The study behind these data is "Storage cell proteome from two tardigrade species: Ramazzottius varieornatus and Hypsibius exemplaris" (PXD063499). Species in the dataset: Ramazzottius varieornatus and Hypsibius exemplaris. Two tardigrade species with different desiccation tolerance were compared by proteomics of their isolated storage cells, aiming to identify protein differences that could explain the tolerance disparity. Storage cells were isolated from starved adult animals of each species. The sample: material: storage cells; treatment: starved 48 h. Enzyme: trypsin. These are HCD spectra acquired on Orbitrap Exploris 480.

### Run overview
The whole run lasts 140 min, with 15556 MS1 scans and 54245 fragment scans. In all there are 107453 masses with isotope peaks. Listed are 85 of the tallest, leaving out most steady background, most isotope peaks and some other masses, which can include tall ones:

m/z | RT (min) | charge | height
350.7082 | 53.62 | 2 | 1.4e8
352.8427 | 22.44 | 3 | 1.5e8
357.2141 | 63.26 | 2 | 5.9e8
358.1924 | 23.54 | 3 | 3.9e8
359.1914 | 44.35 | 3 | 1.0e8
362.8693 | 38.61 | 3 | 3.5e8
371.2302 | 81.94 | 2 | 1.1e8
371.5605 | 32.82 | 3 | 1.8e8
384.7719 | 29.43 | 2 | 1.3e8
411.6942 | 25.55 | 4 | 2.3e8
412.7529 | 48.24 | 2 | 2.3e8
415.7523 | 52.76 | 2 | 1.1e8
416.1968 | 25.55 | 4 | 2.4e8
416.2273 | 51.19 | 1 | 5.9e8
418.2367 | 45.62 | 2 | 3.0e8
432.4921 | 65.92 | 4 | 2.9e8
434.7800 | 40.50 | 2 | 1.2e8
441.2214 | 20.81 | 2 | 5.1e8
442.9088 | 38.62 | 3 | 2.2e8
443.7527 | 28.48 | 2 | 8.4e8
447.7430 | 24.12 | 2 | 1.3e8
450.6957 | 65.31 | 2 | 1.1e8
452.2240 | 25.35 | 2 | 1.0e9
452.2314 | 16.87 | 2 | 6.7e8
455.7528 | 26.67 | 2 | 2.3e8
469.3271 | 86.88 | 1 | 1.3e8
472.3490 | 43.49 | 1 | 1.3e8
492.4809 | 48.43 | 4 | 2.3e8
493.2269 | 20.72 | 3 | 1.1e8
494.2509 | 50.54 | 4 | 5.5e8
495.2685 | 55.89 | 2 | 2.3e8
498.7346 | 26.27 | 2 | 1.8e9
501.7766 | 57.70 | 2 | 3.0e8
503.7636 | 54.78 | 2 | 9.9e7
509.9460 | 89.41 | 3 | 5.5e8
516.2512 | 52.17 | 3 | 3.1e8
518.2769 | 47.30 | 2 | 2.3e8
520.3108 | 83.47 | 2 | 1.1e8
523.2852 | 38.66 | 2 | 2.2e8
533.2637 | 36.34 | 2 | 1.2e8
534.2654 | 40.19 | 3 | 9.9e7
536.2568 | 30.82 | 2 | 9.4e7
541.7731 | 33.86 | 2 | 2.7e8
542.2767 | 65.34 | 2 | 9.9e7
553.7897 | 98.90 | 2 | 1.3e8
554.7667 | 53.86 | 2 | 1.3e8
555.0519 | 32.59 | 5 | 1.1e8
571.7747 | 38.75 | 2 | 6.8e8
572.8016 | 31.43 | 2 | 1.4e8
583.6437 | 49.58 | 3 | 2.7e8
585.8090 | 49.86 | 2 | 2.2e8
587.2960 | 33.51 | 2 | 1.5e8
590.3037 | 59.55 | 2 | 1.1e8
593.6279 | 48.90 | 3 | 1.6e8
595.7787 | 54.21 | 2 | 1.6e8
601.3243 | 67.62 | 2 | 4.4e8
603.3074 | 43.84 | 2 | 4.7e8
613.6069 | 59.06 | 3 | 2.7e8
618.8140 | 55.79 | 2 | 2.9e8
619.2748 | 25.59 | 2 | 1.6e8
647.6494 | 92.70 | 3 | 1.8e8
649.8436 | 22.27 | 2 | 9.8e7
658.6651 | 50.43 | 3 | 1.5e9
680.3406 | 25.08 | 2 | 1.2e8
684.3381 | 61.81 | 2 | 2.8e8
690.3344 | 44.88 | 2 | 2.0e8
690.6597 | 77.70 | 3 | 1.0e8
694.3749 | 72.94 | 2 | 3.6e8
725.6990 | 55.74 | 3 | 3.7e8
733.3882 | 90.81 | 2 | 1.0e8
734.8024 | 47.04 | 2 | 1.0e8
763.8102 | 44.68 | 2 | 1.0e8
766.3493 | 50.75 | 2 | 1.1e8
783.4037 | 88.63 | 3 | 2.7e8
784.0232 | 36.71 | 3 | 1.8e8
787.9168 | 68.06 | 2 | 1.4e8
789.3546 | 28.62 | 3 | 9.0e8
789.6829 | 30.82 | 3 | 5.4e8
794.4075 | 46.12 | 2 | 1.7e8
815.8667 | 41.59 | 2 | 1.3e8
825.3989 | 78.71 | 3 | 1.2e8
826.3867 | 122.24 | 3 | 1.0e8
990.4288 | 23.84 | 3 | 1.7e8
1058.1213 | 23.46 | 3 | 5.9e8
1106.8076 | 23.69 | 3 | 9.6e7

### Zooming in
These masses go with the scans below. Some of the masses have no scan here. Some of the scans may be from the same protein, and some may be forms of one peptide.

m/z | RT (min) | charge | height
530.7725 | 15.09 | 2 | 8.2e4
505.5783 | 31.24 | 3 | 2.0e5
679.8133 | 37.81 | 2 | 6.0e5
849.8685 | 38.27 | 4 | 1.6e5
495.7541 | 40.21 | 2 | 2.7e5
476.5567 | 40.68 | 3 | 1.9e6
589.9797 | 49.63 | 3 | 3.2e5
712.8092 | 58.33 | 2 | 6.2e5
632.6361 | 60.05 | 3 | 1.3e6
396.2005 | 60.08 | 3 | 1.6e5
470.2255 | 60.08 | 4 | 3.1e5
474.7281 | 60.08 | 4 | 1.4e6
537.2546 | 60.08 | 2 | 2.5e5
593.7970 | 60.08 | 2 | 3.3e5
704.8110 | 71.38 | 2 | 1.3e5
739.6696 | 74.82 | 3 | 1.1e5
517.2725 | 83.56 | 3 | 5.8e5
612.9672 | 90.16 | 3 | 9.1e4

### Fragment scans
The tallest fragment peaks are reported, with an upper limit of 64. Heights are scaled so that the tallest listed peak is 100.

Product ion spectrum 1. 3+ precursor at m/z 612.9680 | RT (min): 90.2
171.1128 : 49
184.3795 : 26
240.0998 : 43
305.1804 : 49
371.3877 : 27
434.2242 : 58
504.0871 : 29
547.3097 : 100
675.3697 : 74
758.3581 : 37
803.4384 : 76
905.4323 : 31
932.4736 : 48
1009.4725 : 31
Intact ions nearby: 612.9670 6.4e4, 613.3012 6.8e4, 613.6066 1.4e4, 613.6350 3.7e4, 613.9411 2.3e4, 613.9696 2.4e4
Explained peaks:
| m/z | ion |
|---|---|
| 305.18 | y3 |
| 434.22 | y4 |
| 547.31 | y5 |
| 675.37 | y6 |
| 803.44 | y7 |
| 932.47 | y8 |
| 171.11 | b2 |
| 758.36 | b7 |
| 905.43 | b8 |
Proposed peptide: VALSEEEFEQQLESAK
Conf.: 99%
From: Methylcrotonoyl-CoA carboxylase subunit alpha, mitochondrial (RvY_07173-1, A0A1D1V4E1)

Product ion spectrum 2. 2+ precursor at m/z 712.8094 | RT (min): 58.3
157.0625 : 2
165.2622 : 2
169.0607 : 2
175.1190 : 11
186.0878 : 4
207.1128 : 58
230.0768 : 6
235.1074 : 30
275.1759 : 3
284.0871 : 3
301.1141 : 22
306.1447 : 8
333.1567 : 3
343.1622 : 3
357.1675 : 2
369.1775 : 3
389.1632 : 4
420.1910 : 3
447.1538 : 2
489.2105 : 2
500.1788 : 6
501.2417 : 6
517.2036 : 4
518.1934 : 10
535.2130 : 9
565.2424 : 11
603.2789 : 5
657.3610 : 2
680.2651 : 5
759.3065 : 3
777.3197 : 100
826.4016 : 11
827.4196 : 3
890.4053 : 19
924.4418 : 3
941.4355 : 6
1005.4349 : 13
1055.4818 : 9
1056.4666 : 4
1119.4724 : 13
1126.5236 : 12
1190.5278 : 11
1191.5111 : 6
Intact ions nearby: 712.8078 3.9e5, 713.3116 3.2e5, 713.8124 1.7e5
Explained peaks:
| m/z | ion |
|---|---|
| 175.12 | y1 |
| 565.24 | y4 |
| 680.27 | y5 |
| 777.32 | y6 |
| 389.16 | y6²⁺ |
| 890.41 | y7 |
| 1005.43 | y8 |
| 1119.47 | y9 |
| 235.11 | b2 |
| 306.14 | b3 |
| 420.19 | b4 |
| 535.21 | b5 |
| 501.24 | y4-CH4SO |
| 759.31 | y6-H2O |
| 826.40 | y7-CH4SO |
| 941.44 | y8-CH4SO |
| 1055.48 | y9-CH4SO |
| 517.20 | b5-H2O |
| 518.19 | b5-NH3 |
| 207.11 | a2 |
| 186.09 | internal AN |
| 230.08 | internal ND |
| 301.11 | internal AND |
| 333.16 | internal FAN |
| 343.16 | internal NDL |
Proposed peptide: SFANDLPDQM[Oxidation]DR
Conf.: 99%
From: Sulfotransferase domain-containing protein (RvY_12183-1, A0A1D1VIL5)

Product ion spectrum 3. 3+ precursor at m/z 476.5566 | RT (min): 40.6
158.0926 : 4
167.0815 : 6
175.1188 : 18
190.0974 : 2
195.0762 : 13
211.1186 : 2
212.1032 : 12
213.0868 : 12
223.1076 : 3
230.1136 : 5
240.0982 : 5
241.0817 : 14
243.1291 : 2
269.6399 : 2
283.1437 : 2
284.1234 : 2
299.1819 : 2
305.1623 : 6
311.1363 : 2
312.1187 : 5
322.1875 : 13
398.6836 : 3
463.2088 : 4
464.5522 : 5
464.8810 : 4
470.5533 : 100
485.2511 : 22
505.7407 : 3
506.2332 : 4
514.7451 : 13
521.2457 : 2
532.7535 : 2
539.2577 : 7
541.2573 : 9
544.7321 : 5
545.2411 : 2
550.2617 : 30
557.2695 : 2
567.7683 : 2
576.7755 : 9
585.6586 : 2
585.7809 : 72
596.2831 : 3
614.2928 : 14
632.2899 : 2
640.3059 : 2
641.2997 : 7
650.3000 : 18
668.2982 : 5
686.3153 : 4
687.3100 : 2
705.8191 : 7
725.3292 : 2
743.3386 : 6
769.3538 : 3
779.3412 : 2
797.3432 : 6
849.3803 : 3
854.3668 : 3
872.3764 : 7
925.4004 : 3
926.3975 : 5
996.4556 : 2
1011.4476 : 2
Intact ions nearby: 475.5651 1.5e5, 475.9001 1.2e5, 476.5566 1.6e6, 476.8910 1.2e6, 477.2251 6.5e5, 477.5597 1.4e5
Explained peaks:
| m/z | ion |
|---|---|
| 175.12 | y1 |
| 322.19 | y2 |
| 485.25 | y3 |
| 243.13 | y3²⁺ |
| 614.29 | y4 |
| 743.34 | y5 |
| 872.38 | y6 |
| 514.75 | y7²⁺ |
| 550.26 | y8²⁺ |
| 585.78 | y9²⁺ |
| 650.30 | y10²⁺ |
| 158.09 | y1-NH3 |
| 305.16 | y2-NH3 |
| 596.28 | y4-H2O |
| 725.33 | y5-H2O |
| 854.37 | y6-H2O |
| 1011.45 | y7-NH3 |
| 505.74 | y7-H2O²⁺ |
| 506.23 | y7-NH3²⁺ |
| 541.26 | y8-H2O²⁺ |
| 576.78 | y9-H2O²⁺ |
| 641.30 | y10-H2O²⁺ |
| 240.10 | b2-H2O |
| 241.08 | b2-NH3 |
| 311.14 | b3-H2O |
| 312.12 | b3-NH3 |
| 539.26 | b5-NH3 |
| 269.64 | b5-H2O²⁺ |
| 668.30 | b6-NH3 |
| 797.34 | b7-NH3 |
| 398.68 | b7-H2O²⁺ |
| 925.40 | b8-H2O |
| 463.21 | b8-H2O²⁺ |
| 544.73 | b9-H2O²⁺ |
| 230.11 | a2 |
| 470.55 | p-H2O³⁺ |
| 299.18 | internal AAR |
Proposed peptide: QEAAREEEYFR
Conf.: 99%
From: ATP synthase F1 subunit epsilon (RvY_18465-1, A0A1D1WBA4)

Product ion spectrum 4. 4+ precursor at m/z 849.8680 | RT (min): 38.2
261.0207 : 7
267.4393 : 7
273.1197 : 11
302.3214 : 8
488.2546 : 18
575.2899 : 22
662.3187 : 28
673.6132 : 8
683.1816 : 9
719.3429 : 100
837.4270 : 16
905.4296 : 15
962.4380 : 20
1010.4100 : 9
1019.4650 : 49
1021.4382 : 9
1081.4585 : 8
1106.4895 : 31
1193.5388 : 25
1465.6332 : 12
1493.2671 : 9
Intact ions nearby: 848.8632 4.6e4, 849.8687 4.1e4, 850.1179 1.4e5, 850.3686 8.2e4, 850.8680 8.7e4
Explained peaks:
| m/z | ion |
|---|---|
| 488.25 | y4 |
| 575.29 | y5 |
| 662.32 | y6 |
| 719.34 | y7 |
| 905.43 | y8 |
| 962.44 | y9 |
| 1019.47 | y10 |
| 1106.49 | y11 |
| 1193.54 | y12 |
| 1465.63 | y15 |
| 837.43 | b9 |
| 1081.46 | b12-NH3 |
| 273.12 | internal SGQ |
Proposed peptide: VALSGHSGQGM[Oxidation]GSDSGSSQGQSGQSSGGWGSSGQQR
Conf.: 90%
From: ATP synthase F1 subunit epsilon (RvY_18465-1, A0A1D1WBA4)

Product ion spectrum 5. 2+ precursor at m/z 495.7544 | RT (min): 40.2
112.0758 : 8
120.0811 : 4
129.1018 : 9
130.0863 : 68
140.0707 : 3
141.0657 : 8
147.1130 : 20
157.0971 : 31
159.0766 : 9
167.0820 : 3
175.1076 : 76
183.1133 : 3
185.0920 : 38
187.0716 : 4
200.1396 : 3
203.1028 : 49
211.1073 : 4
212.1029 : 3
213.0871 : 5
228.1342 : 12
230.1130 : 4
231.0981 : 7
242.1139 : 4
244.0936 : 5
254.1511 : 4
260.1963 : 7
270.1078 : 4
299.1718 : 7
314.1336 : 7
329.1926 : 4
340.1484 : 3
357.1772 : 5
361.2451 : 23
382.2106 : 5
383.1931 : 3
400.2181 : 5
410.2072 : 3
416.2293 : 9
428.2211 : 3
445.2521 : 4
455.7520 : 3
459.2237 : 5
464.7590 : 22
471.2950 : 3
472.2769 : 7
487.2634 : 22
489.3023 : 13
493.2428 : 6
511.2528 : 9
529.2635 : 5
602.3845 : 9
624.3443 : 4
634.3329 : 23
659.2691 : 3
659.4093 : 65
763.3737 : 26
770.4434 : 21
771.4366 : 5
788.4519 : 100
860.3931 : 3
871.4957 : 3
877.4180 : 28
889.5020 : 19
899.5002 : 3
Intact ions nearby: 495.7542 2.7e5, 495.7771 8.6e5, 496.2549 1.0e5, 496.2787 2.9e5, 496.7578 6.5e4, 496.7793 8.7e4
Explained peaks:
| m/z | ion |
|---|---|
| 329.19 | y3 |
| 416.23 | y4 |
| 487.26 | y5 |
| 634.33 | y6 |
| 763.37 | y7 |
| 877.42 | y8 |
| 228.13 | b2 |
| 357.18 | b3 |
| 860.39 | y8-NH3 |
| 211.11 | b2-NH3 |
| 340.15 | b3-NH3 |
| 200.14 | a2 |
| 120.08 | imm. F |
Proposed peptide: INEFASGPR
Conf.: 95%
From: NADH dehydrogenase [ubiquinone] 1 alpha subcomplex subunit 2 (RvY_06100-1, A0A1D1V2W1)

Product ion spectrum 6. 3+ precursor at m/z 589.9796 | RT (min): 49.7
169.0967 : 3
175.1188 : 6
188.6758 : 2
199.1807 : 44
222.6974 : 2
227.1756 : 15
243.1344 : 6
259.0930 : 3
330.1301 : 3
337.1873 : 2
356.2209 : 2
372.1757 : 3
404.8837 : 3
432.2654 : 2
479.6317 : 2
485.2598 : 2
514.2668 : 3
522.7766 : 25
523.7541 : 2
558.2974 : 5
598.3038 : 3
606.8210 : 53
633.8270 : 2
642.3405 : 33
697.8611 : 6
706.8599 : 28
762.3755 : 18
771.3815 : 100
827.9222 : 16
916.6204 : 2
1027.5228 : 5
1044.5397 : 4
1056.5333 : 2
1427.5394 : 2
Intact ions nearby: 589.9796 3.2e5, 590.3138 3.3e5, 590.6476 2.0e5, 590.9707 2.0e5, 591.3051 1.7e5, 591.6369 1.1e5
Explained peaks:
| m/z | ion |
|---|---|
| 175.12 | y1 |
| 432.27 | y3 |
| 1044.54 | y9 |
| 522.78 | y9²⁺ |
| 558.30 | y10²⁺ |
| 606.82 | y11²⁺ |
| 642.34 | y12²⁺ |
| 706.86 | y13²⁺ |
| 771.38 | y14²⁺ |
| 827.92 | y15²⁺ |
| 227.18 | b2 |
| 356.22 | b3 |
| 485.26 | b4 |
| 1027.52 | y9-NH3 |
| 514.27 | y9-NH3²⁺ |
| 598.30 | y11-NH3²⁺ |
| 633.83 | y12-NH3²⁺ |
| 697.86 | y13-H2O²⁺ |
| 762.38 | y14-H2O²⁺ |
| 199.18 | a2 |
| 169.10 | internal AP |
| 243.13 | internal IE |
| 259.09 | internal EE |
| 330.13 | internal EEA |
| 337.19 | internal APAP |
| 372.18 | internal IEE |
Proposed peptide: IIEEAPAPGISEETRR
Conf.: 99%
From: Methylcrotonoyl-CoA carboxylase subunit alpha, mitochondrial (RvY_07173-1, A0A1D1V4E1)

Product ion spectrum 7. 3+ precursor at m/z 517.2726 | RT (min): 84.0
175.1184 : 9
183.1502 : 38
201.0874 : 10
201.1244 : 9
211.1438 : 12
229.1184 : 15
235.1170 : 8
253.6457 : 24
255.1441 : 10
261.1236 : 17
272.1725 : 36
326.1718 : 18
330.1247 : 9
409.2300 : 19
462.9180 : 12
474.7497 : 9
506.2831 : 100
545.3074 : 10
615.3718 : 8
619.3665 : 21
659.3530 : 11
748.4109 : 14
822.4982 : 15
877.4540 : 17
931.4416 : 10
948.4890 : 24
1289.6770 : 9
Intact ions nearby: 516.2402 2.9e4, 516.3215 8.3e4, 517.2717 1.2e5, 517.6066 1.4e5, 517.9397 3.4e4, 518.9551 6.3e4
Explained peaks:
| m/z | ion |
|---|---|
| 175.12 | y1 |
| 272.17 | y2 |
| 409.23 | y3 |
| 506.28 | y4 |
| 253.65 | y4²⁺ |
| 619.37 | y5 |
| 748.41 | y6 |
| 877.45 | y7 |
| 948.49 | y8 |
| 474.75 | y8²⁺ |
| 1289.68 | y11 |
| 462.92 | y12³⁺ |
| 261.12 | b2 |
| 931.44 | b8 |
| 255.14 | y2-NH3 |
| 183.15 | internal PI-CO |
| 201.09 | internal AE |
| 201.12 | internal ID-CO |
| 211.14 | internal PI |
| 229.12 | internal ID |
| 235.12 | internal PH |
| 326.17 | internal PID |
Proposed peptide: YPIDLAEELPHPR
Conf.: 99%
From: Sulfotransferase domain-containing protein (RvY_12183-1, A0A1D1VIL5)

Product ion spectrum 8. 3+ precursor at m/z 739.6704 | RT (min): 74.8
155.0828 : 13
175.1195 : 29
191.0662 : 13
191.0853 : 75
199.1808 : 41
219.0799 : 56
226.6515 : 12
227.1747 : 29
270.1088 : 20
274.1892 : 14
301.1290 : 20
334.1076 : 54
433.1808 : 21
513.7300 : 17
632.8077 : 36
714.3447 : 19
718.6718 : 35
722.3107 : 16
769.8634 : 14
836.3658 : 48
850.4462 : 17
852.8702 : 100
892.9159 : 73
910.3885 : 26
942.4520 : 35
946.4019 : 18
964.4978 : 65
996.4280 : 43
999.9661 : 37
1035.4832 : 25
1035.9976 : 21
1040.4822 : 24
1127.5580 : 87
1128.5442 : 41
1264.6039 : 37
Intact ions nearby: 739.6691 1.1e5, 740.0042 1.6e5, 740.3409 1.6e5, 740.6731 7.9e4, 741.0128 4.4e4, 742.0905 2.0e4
Explained peaks:
| m/z | ion |
|---|---|
| 175.12 | y1 |
| 274.19 | y2 |
| 850.45 | y7 |
| 964.50 | y8 |
| 1127.56 | y9 |
| 1264.60 | y10 |
| 632.81 | y10²⁺ |
| 714.34 | y11²⁺ |
| 836.37 | y13²⁺ |
| 892.92 | y14²⁺ |
| 942.45 | y15²⁺ |
| 999.97 | y16²⁺ |
| 1035.48 | y17²⁺ |
| 219.08 | b2 |
| 334.11 | b3 |
| 433.18 | b4 |
| 769.86 | y12-H2O²⁺ |
| 155.08 | b2-CH4SO |
| 270.11 | b3-CH4SO |
| 191.09 | a2 |
| 301.13 | internal YH |
Proposed peptide: M[Oxidation]ADVIDEYHYNNGEYIVR
Conf.: 99%
From: cGMP-dependent protein kinase (RvY_11299, A0A1D1VFP6)

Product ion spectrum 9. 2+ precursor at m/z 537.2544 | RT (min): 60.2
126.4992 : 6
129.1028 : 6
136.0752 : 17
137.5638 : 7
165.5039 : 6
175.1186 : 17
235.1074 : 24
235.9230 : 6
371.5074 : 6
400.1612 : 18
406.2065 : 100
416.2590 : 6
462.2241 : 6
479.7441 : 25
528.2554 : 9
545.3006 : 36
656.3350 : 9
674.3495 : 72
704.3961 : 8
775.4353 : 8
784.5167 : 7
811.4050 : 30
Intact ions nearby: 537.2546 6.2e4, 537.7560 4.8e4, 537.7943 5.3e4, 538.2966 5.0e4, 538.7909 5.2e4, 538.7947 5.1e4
Explained peaks:
| m/z | ion |
|---|---|
| 175.12 | y1 |
| 416.26 | y3 |
| 545.30 | y4 |
| 674.35 | y5 |
| 811.41 | y6 |
| 406.21 | y6²⁺ |
| 479.74 | y7²⁺ |
| 400.16 | b3 |
| 656.34 | y5-H2O |
| 235.11 | a2 |
| 528.26 | p-H2O²⁺ |
Proposed peptide: DFHEEQIR
Conf.: 99%
From: ATP synthase F1 subunit epsilon (RvY_18465-1, A0A1D1WBA4)

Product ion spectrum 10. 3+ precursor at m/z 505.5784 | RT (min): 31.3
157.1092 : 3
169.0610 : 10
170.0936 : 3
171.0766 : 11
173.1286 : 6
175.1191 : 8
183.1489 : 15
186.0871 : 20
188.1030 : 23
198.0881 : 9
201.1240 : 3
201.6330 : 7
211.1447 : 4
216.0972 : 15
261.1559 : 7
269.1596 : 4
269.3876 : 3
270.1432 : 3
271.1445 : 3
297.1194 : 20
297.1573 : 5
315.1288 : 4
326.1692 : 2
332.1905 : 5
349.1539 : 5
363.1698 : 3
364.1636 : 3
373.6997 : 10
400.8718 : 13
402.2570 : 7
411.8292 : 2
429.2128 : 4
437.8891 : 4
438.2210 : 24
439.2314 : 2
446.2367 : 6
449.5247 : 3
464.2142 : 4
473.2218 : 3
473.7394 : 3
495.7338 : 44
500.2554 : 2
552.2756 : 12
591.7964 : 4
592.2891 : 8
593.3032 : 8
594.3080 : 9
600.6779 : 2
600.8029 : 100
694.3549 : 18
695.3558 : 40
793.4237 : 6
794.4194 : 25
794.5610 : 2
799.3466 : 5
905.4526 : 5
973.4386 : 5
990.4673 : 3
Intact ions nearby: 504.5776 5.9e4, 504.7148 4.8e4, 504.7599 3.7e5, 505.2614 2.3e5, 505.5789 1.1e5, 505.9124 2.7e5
Explained peaks:
| m/z | ion |
|---|---|
| 175.12 | y1 |
| 402.26 | y3 |
| 201.63 | y3²⁺ |
| 373.70 | y7²⁺ |
| 438.22 | y8²⁺ |
| 990.47 | y9 |
| 495.73 | y9²⁺ |
| 552.28 | y10²⁺ |
| 600.80 | y11²⁺ |
| 400.87 | y11³⁺ |
| 315.13 | b3 |
| 157.11 | y1-H2O |
| 500.26 | y4-NH3 |
| 429.21 | y8-H2O²⁺ |
| 973.44 | y9-NH3 |
| 591.80 | y11-H2O²⁺ |
| 592.29 | y11-NH3²⁺ |
| 169.06 | b2-H2O |
| 297.12 | b3-H2O |
| 183.15 | internal PI-CO |
| 186.09 | internal GQ |
| 211.14 | internal PI |
| 326.17 | internal PID |
Proposed peptide: EGQPIDESAADARR
Conf.: 99%
From: Sulfotransferase domain-containing protein (RvY_12183-1, A0A1D1VIL5)
Probable co-eluting peptide: NTVTFNANK/2 at m/z 504.76, with b2 216.10, y2 261.16, y3 332.19, y4 446.24, y5 593.30, y6 694.35, y7 793.42

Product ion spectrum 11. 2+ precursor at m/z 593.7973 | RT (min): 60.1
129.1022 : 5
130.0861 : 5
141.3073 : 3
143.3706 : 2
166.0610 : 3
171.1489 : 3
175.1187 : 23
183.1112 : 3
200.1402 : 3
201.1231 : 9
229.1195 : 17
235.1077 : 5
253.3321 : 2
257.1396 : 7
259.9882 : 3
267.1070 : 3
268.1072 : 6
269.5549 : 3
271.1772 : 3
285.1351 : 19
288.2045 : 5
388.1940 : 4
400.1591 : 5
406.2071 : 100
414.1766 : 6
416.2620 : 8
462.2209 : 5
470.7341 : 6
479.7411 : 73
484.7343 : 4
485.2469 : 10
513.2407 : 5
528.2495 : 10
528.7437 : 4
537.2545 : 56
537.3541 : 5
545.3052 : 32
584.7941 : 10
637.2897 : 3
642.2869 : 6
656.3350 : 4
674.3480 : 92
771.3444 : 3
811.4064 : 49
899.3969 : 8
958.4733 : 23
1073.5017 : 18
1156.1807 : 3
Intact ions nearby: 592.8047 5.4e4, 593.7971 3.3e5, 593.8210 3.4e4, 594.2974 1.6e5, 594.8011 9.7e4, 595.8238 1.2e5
Against scan 9, this peptide measures about 113.09 Da heavier. The two peak together, so the shorter may have broken off the longer in the ion source. The peaks in common include scan 9's y1, y3, y4, y5, y6, y6²⁺ and y7²⁺. Moved by the same mass: that scan's b3 to 513.24 (b4 here).
Explained peaks:
| m/z | ion |
|---|---|
| 175.12 | y1 |
| 288.20 | y2 |
| 416.26 | y3 |
| 545.31 | y4 |
| 674.35 | y5 |
| 811.41 | y6 |
| 406.21 | y6²⁺ |
| 958.47 | y7 |
| 479.74 | y7²⁺ |
| 1073.50 | y8 |
| 537.25 | y8²⁺ |
| 229.12 | b2 |
| 513.24 | b4 |
| 642.29 | b5 |
| 899.40 | b7 |
| 271.18 | y2-NH3 |
| 656.34 | y5-H2O |
| 470.73 | y7-H2O²⁺ |
| 528.25 | y8-H2O²⁺ |
| 528.74 | y8-NH3²⁺ |
| 201.12 | a2 |
| 584.79 | p-H2O²⁺ |
| 257.14 | internal FH-CO |
| 267.11 | internal HE |
| 285.14 | internal FH |
| 400.16 | internal DFH |
| 414.18 | internal FHE |
Proposed peptide: IDFHEEQIR
Conf.: 99%
From: ATP synthase F1 subunit epsilon (RvY_18465-1, A0A1D1WBA4)

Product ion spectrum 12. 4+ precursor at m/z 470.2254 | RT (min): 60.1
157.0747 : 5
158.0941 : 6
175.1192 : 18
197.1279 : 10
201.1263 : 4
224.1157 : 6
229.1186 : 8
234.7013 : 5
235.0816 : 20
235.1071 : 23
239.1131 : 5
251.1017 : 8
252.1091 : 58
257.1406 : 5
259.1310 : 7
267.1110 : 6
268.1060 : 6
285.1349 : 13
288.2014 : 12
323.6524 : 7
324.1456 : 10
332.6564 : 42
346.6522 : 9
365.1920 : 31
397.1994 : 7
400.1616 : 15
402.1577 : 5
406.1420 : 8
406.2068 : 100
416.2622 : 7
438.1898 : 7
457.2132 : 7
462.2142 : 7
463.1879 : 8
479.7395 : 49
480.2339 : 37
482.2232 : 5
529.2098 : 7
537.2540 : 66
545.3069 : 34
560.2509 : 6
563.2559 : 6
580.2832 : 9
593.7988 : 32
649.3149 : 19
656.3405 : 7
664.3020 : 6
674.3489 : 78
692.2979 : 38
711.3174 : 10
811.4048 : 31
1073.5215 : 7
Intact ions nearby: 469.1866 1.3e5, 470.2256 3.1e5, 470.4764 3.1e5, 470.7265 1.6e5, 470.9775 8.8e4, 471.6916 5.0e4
Compared with scan 11, the neutral mass is about 691.29 Da heavier. The two peak together, so the shorter may have broken off the longer in the ion source. Shared peaks include scan 11's y3, y4, y5, y6, y6²⁺, y7²⁺, y8 and y8²⁺.
Explained peaks:
| m/z | ion |
|---|---|
| 175.12 | y1 |
| 288.20 | y2 |
| 416.26 | y3 |
| 545.31 | y4 |
| 674.35 | y5 |
| 811.40 | y6 |
| 406.21 | y6²⁺ |
| 479.74 | y7²⁺ |
| 1073.52 | y8 |
| 537.25 | y8²⁺ |
| 593.80 | y9²⁺ |
| 649.31 | y10²⁺ |
| 252.11 | b2 |
| 365.19 | b3 |
| 692.30 | b6 |
| 346.65 | b6²⁺ |
| 158.09 | y1-NH3 |
| 656.34 | y5-H2O |
| 397.20 | y6-H2O²⁺ |
| 235.08 | b2-NH3 |
| 462.21 | b4-H2O |
| 463.19 | b4-NH3 |
| 563.26 | b5-H2O |
| 224.12 | a2 |
| 664.30 | a6 |
| 229.12 | internal LD |
| 239.11 | internal HE-CO |
| 257.14 | internal FH-CO |
| 267.11 | internal HE |
| 285.13 | internal FH |
| 400.16 | internal DFH |
Proposed peptide: NHLDTE[Dehydrated]IDFHEEQIR
Conf.: 55%
Alternatives: NHLD[Dehydrated]TEIDFHEEQIR, 20%; NHLDT[Dehydrated]EIDFHEEQIR, 15%
Localization is not certain.
From: ATP synthase F1 subunit epsilon (RvY_18465-1, A0A1D1WBA4)

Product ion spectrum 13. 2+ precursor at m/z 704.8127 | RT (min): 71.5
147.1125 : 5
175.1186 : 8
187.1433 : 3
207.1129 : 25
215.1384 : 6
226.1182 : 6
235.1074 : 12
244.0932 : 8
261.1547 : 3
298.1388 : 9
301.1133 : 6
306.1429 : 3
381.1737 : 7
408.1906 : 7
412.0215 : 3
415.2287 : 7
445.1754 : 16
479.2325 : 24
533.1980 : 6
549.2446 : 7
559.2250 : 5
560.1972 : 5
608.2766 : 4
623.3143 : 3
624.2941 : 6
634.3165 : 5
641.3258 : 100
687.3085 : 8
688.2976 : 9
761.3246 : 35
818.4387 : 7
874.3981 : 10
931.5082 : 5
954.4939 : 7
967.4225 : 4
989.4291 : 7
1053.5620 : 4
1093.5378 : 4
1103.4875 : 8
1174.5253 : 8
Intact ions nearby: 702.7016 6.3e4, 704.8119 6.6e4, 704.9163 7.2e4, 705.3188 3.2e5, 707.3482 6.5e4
Compared with scan 2, the neutral mass is about 15.99 Da lighter. Recurring here: that scan's b2, b3 and y1. Moved by the same mass: scan 2's y4 to 549.24, y6 to 761.32, y7 to 874.40, y8 to 989.43, y9 to 1103.49.
Explained peaks:
| m/z | ion |
|---|---|
| 175.12 | y1 |
| 549.24 | y4 |
| 761.32 | y6 |
| 874.40 | y7 |
| 989.43 | y8 |
| 1103.49 | y9 |
| 1174.53 | y10 |
| 235.11 | b2 |
| 306.14 | b3 |
| 207.11 | a2 |
| 301.11 | internal AND |
Proposed peptide: SFANDLPDQMDR
Conf.: 99%
From: Sulfotransferase domain-containing protein (RvY_12183-1, A0A1D1VIL5)

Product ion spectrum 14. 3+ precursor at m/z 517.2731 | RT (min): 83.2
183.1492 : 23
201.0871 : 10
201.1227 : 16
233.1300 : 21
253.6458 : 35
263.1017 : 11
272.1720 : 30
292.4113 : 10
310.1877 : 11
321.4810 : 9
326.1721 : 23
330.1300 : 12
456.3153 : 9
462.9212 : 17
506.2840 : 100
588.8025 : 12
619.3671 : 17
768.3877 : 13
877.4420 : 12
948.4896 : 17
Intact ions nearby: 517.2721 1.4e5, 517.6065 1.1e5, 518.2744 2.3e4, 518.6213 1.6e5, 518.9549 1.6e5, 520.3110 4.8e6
The same precursor as scan 7. Shared peaks include scan 7's y2, y4, y4²⁺, y5, y8 and y12³⁺.
Explained peaks:
| m/z | ion |
|---|---|
| 272.17 | y2 |
| 506.28 | y4 |
| 253.65 | y4²⁺ |
| 619.37 | y5 |
| 310.19 | y5²⁺ |
| 948.49 | y8 |
| 588.80 | y10²⁺ |
| 462.92 | y12³⁺ |
| 233.13 | a2 |
| 201.09 | internal AE |
| 326.17 | internal PID |
| 330.13 | internal AEE |
Proposed peptide: YPIDLAEELPHPR
Conf.: 99%
From: Sulfotransferase domain-containing protein (RvY_12183-1, A0A1D1VIL5)

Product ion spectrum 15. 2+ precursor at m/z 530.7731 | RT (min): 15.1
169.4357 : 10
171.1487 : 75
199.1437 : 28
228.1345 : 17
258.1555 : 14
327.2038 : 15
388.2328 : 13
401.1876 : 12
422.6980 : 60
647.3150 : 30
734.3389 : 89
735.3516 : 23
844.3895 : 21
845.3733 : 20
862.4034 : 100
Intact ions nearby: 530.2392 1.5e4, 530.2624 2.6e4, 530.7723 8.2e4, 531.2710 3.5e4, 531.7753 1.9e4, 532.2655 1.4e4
Explained peaks:
| m/z | ion |
|---|---|
| 388.23 | y4 |
| 647.32 | y7 |
| 734.34 | y8 |
| 862.40 | y9 |
| 199.14 | b2 |
| 327.20 | b3 |
| 844.39 | y9-H2O |
| 845.37 | y9-NH3 |
| 422.70 | y9-H2O²⁺ |
| 171.15 | a2 |
| 228.13 | internal VQ |
Proposed peptide: VVQSDGSAAAR
Conf.: 90%
From: Methylcrotonoyl-CoA carboxylase subunit alpha, mitochondrial (RvY_07173-1, A0A1D1V4E1)

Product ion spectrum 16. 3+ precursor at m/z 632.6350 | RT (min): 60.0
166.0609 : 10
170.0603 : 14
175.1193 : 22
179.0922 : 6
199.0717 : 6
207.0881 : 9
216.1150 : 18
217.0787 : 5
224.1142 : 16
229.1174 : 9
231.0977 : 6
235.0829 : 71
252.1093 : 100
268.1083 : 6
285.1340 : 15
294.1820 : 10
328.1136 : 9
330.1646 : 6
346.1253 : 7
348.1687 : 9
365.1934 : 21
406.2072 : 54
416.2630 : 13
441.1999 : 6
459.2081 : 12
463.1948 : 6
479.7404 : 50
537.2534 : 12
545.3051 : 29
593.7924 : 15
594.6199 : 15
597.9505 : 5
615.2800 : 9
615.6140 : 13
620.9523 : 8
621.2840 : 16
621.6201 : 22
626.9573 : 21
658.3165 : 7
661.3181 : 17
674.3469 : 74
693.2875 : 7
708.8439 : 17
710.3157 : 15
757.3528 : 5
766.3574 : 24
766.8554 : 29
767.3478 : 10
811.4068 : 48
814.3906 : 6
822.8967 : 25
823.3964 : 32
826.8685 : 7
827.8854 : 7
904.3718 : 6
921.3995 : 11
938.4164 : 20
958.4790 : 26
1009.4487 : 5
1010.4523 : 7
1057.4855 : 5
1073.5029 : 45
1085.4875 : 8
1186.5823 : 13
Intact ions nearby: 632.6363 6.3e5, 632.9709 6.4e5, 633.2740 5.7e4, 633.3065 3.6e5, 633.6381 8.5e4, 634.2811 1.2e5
Compared with scan 11, this peptide measures about 709.30 Da heavier. The two peak together, so the shorter may have broken off the longer in the ion source. The peaks in common include that scan's y4, y5, y6, y6²⁺, y7, y7²⁺, y8 and y8²⁺. Moved by the same mass: scan 11's b2 to 938.42 (b8 here).
Explained peaks:
| m/z | ion |
|---|---|
| 175.12 | y1 |
| 416.26 | y3 |
| 545.31 | y4 |
| 674.35 | y5 |
| 811.41 | y6 |
| 406.21 | y6²⁺ |
| 958.48 | y7 |
| 479.74 | y7²⁺ |
| 1073.50 | y8 |
| 537.25 | y8²⁺ |
| 1186.58 | y9 |
| 593.79 | y9²⁺ |
| 658.32 | y10²⁺ |
| 708.84 | y11²⁺ |
| 766.36 | y12²⁺ |
| 822.90 | y13²⁺ |
| 594.62 | y14³⁺ |
| 252.11 | b2 |
| 365.19 | b3 |
| 710.32 | b6 |
| 823.40 | b7 |
| 938.42 | b8 |
| 1085.49 | b9 |
| 757.35 | y12-H2O²⁺ |
| 814.39 | y13-NH3²⁺ |
| 235.08 | b2-NH3 |
| 348.17 | b3-NH3 |
| 463.19 | b4-NH3 |
| 693.29 | b6-NH3 |
| 921.40 | b8-NH3 |
| 224.11 | a2 |
| 626.96 | p-NH3³⁺ |
| 229.12 | internal LD |
| 231.10 | internal TE |
| 285.13 | internal FH |
| 328.11 | internal DTE-H2O |
| 330.16 | internal LDT |
| 346.13 | internal DTE |
| 459.21 | internal LDTE |
| 766.86 | y12²⁺ M+1 |
Proposed peptide: NHLDTEIDFHEEQIR
Conf.: 99%
From: ATP synthase F1 subunit epsilon (RvY_18465-1, A0A1D1WBA4)

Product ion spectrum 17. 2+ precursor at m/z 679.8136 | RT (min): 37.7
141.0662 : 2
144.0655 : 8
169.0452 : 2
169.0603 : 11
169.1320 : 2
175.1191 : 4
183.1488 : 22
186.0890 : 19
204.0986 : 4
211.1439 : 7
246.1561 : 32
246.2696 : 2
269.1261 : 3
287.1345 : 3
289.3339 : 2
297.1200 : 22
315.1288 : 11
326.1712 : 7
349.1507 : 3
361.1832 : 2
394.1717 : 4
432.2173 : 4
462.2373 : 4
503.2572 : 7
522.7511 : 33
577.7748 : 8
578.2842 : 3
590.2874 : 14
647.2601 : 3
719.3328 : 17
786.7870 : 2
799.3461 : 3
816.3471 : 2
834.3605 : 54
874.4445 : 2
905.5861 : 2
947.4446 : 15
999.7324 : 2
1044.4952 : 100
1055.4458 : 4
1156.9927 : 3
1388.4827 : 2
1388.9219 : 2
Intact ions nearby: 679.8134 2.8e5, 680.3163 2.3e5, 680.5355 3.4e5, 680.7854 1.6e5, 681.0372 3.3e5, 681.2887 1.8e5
Against scan 10, this peptide measures about 156.10 Da lighter. The peaks in common include scan 10's b3 and y1. Moved by the same mass, divided by the ion's charge: that scan's y3 to 246.16 (y2 here), y9 to 834.36 (y8 here), y11²⁺ to 522.75 (y10²⁺ here).
Explained peaks:
| m/z | ion |
|---|---|
| 175.12 | y1 |
| 246.16 | y2 |
| 361.18 | y3 |
| 432.22 | y4 |
| 503.26 | y5 |
| 590.29 | y6 |
| 719.33 | y7 |
| 834.36 | y8 |
| 947.44 | y9 |
| 1044.50 | y10 |
| 522.75 | y10²⁺ |
| 315.13 | b3 |
| 816.35 | y8-H2O |
| 577.77 | y11-H2O²⁺ |
| 169.06 | b2-H2O |
| 297.12 | b3-H2O |
| 394.17 | b4-H2O |
| 287.13 | a3 |
| 183.15 | internal PI-CO |
| 186.09 | internal GQ |
| 211.14 | internal PI |
| 326.17 | internal PID |
Proposed peptide: EGQPIDESAADAR
Conf.: 99%
From: Sulfotransferase domain-containing protein (RvY_12183-1, A0A1D1VIL5)

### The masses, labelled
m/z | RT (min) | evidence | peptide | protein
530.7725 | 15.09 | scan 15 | VVQSDGSAAAR | Methylcrotonoyl-CoA carboxylase subunit alpha, mitochondrial (A0A1D1V4E1)
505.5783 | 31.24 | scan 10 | EGQPIDESAADARR | Sulfotransferase domain-containing protein (A0A1D1VIL5)
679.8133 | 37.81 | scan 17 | EGQPIDESAADAR | Sulfotransferase domain-containing protein (A0A1D1VIL5)
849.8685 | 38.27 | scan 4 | VALSGHSGQGM[Oxidation]GSDSGSSQGQSGQSSGGWGSSGQQR | ATP synthase F1 subunit epsilon (A0A1D1WBA4)
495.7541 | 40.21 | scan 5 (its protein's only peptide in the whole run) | INEFASGPR | NADH dehydrogenase [ubiquinone] 1 alpha subcomplex subunit 2 (A0A1D1V2W1) (rests on one peptide)
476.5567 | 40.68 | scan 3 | QEAAREEEYFR | ATP synthase F1 subunit epsilon (A0A1D1WBA4)
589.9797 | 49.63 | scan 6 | IIEEAPAPGISEETRR | Methylcrotonoyl-CoA carboxylase subunit alpha, mitochondrial (A0A1D1V4E1)
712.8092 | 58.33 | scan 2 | SFANDLPDQM[Oxidation]DR | Sulfotransferase domain-containing protein (A0A1D1VIL5)
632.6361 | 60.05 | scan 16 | NHLDTEIDFHEEQIR | ATP synthase F1 subunit epsilon (A0A1D1WBA4)
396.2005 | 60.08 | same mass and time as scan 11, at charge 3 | IDFHEEQIR | ATP synthase F1 subunit epsilon (A0A1D1WBA4)
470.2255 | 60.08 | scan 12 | NHLDTE[Dehydrated]IDFHEEQIR (site uncertain) | ATP synthase F1 subunit epsilon (A0A1D1WBA4)
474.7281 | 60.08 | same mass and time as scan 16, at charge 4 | NHLDTEIDFHEEQIR | ATP synthase F1 subunit epsilon (A0A1D1WBA4)
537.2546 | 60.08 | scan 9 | DFHEEQIR | ATP synthase F1 subunit epsilon (A0A1D1WBA4)
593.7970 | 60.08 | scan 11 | IDFHEEQIR | ATP synthase F1 subunit epsilon (A0A1D1WBA4)
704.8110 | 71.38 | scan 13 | SFANDLPDQMDR | Sulfotransferase domain-containing protein (A0A1D1VIL5)
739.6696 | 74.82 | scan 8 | M[Oxidation]ADVIDEYHYNNGEYIVR | cGMP-dependent protein kinase (A0A1D1VFP6)
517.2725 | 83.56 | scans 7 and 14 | YPIDLAEELPHPR | Sulfotransferase domain-containing protein (A0A1D1VIL5)
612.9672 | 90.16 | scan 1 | VALSEEEFEQQLESAK | Methylcrotonoyl-CoA carboxylase subunit alpha, mitochondrial (A0A1D1V4E1)

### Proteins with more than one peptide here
- Scans 1, 6 and 15: 3 peptides of Methylcrotonoyl-CoA carboxylase subunit alpha, mitochondrial (RvY_07173-1, A0A1D1V4E1). These scans cover residues 219-234, 287-302 and 528-538 of its 726 residues.
- Scans 2, 7, 10, 13, 14 and 17: 4 peptides of Sulfotransferase domain-containing protein (RvY_12183-1, A0A1D1VIL5). These scans cover residues 6-17, 75-88 and 104-116 of its 314 residues.
- Scans 3, 4, 9, 11, 12 and 16: 5 peptides of ATP synthase F1 subunit epsilon (RvY_18465-1, A0A1D1WBA4). These scans cover residues 55-65, 77-91 and 106-141 of its 156 residues.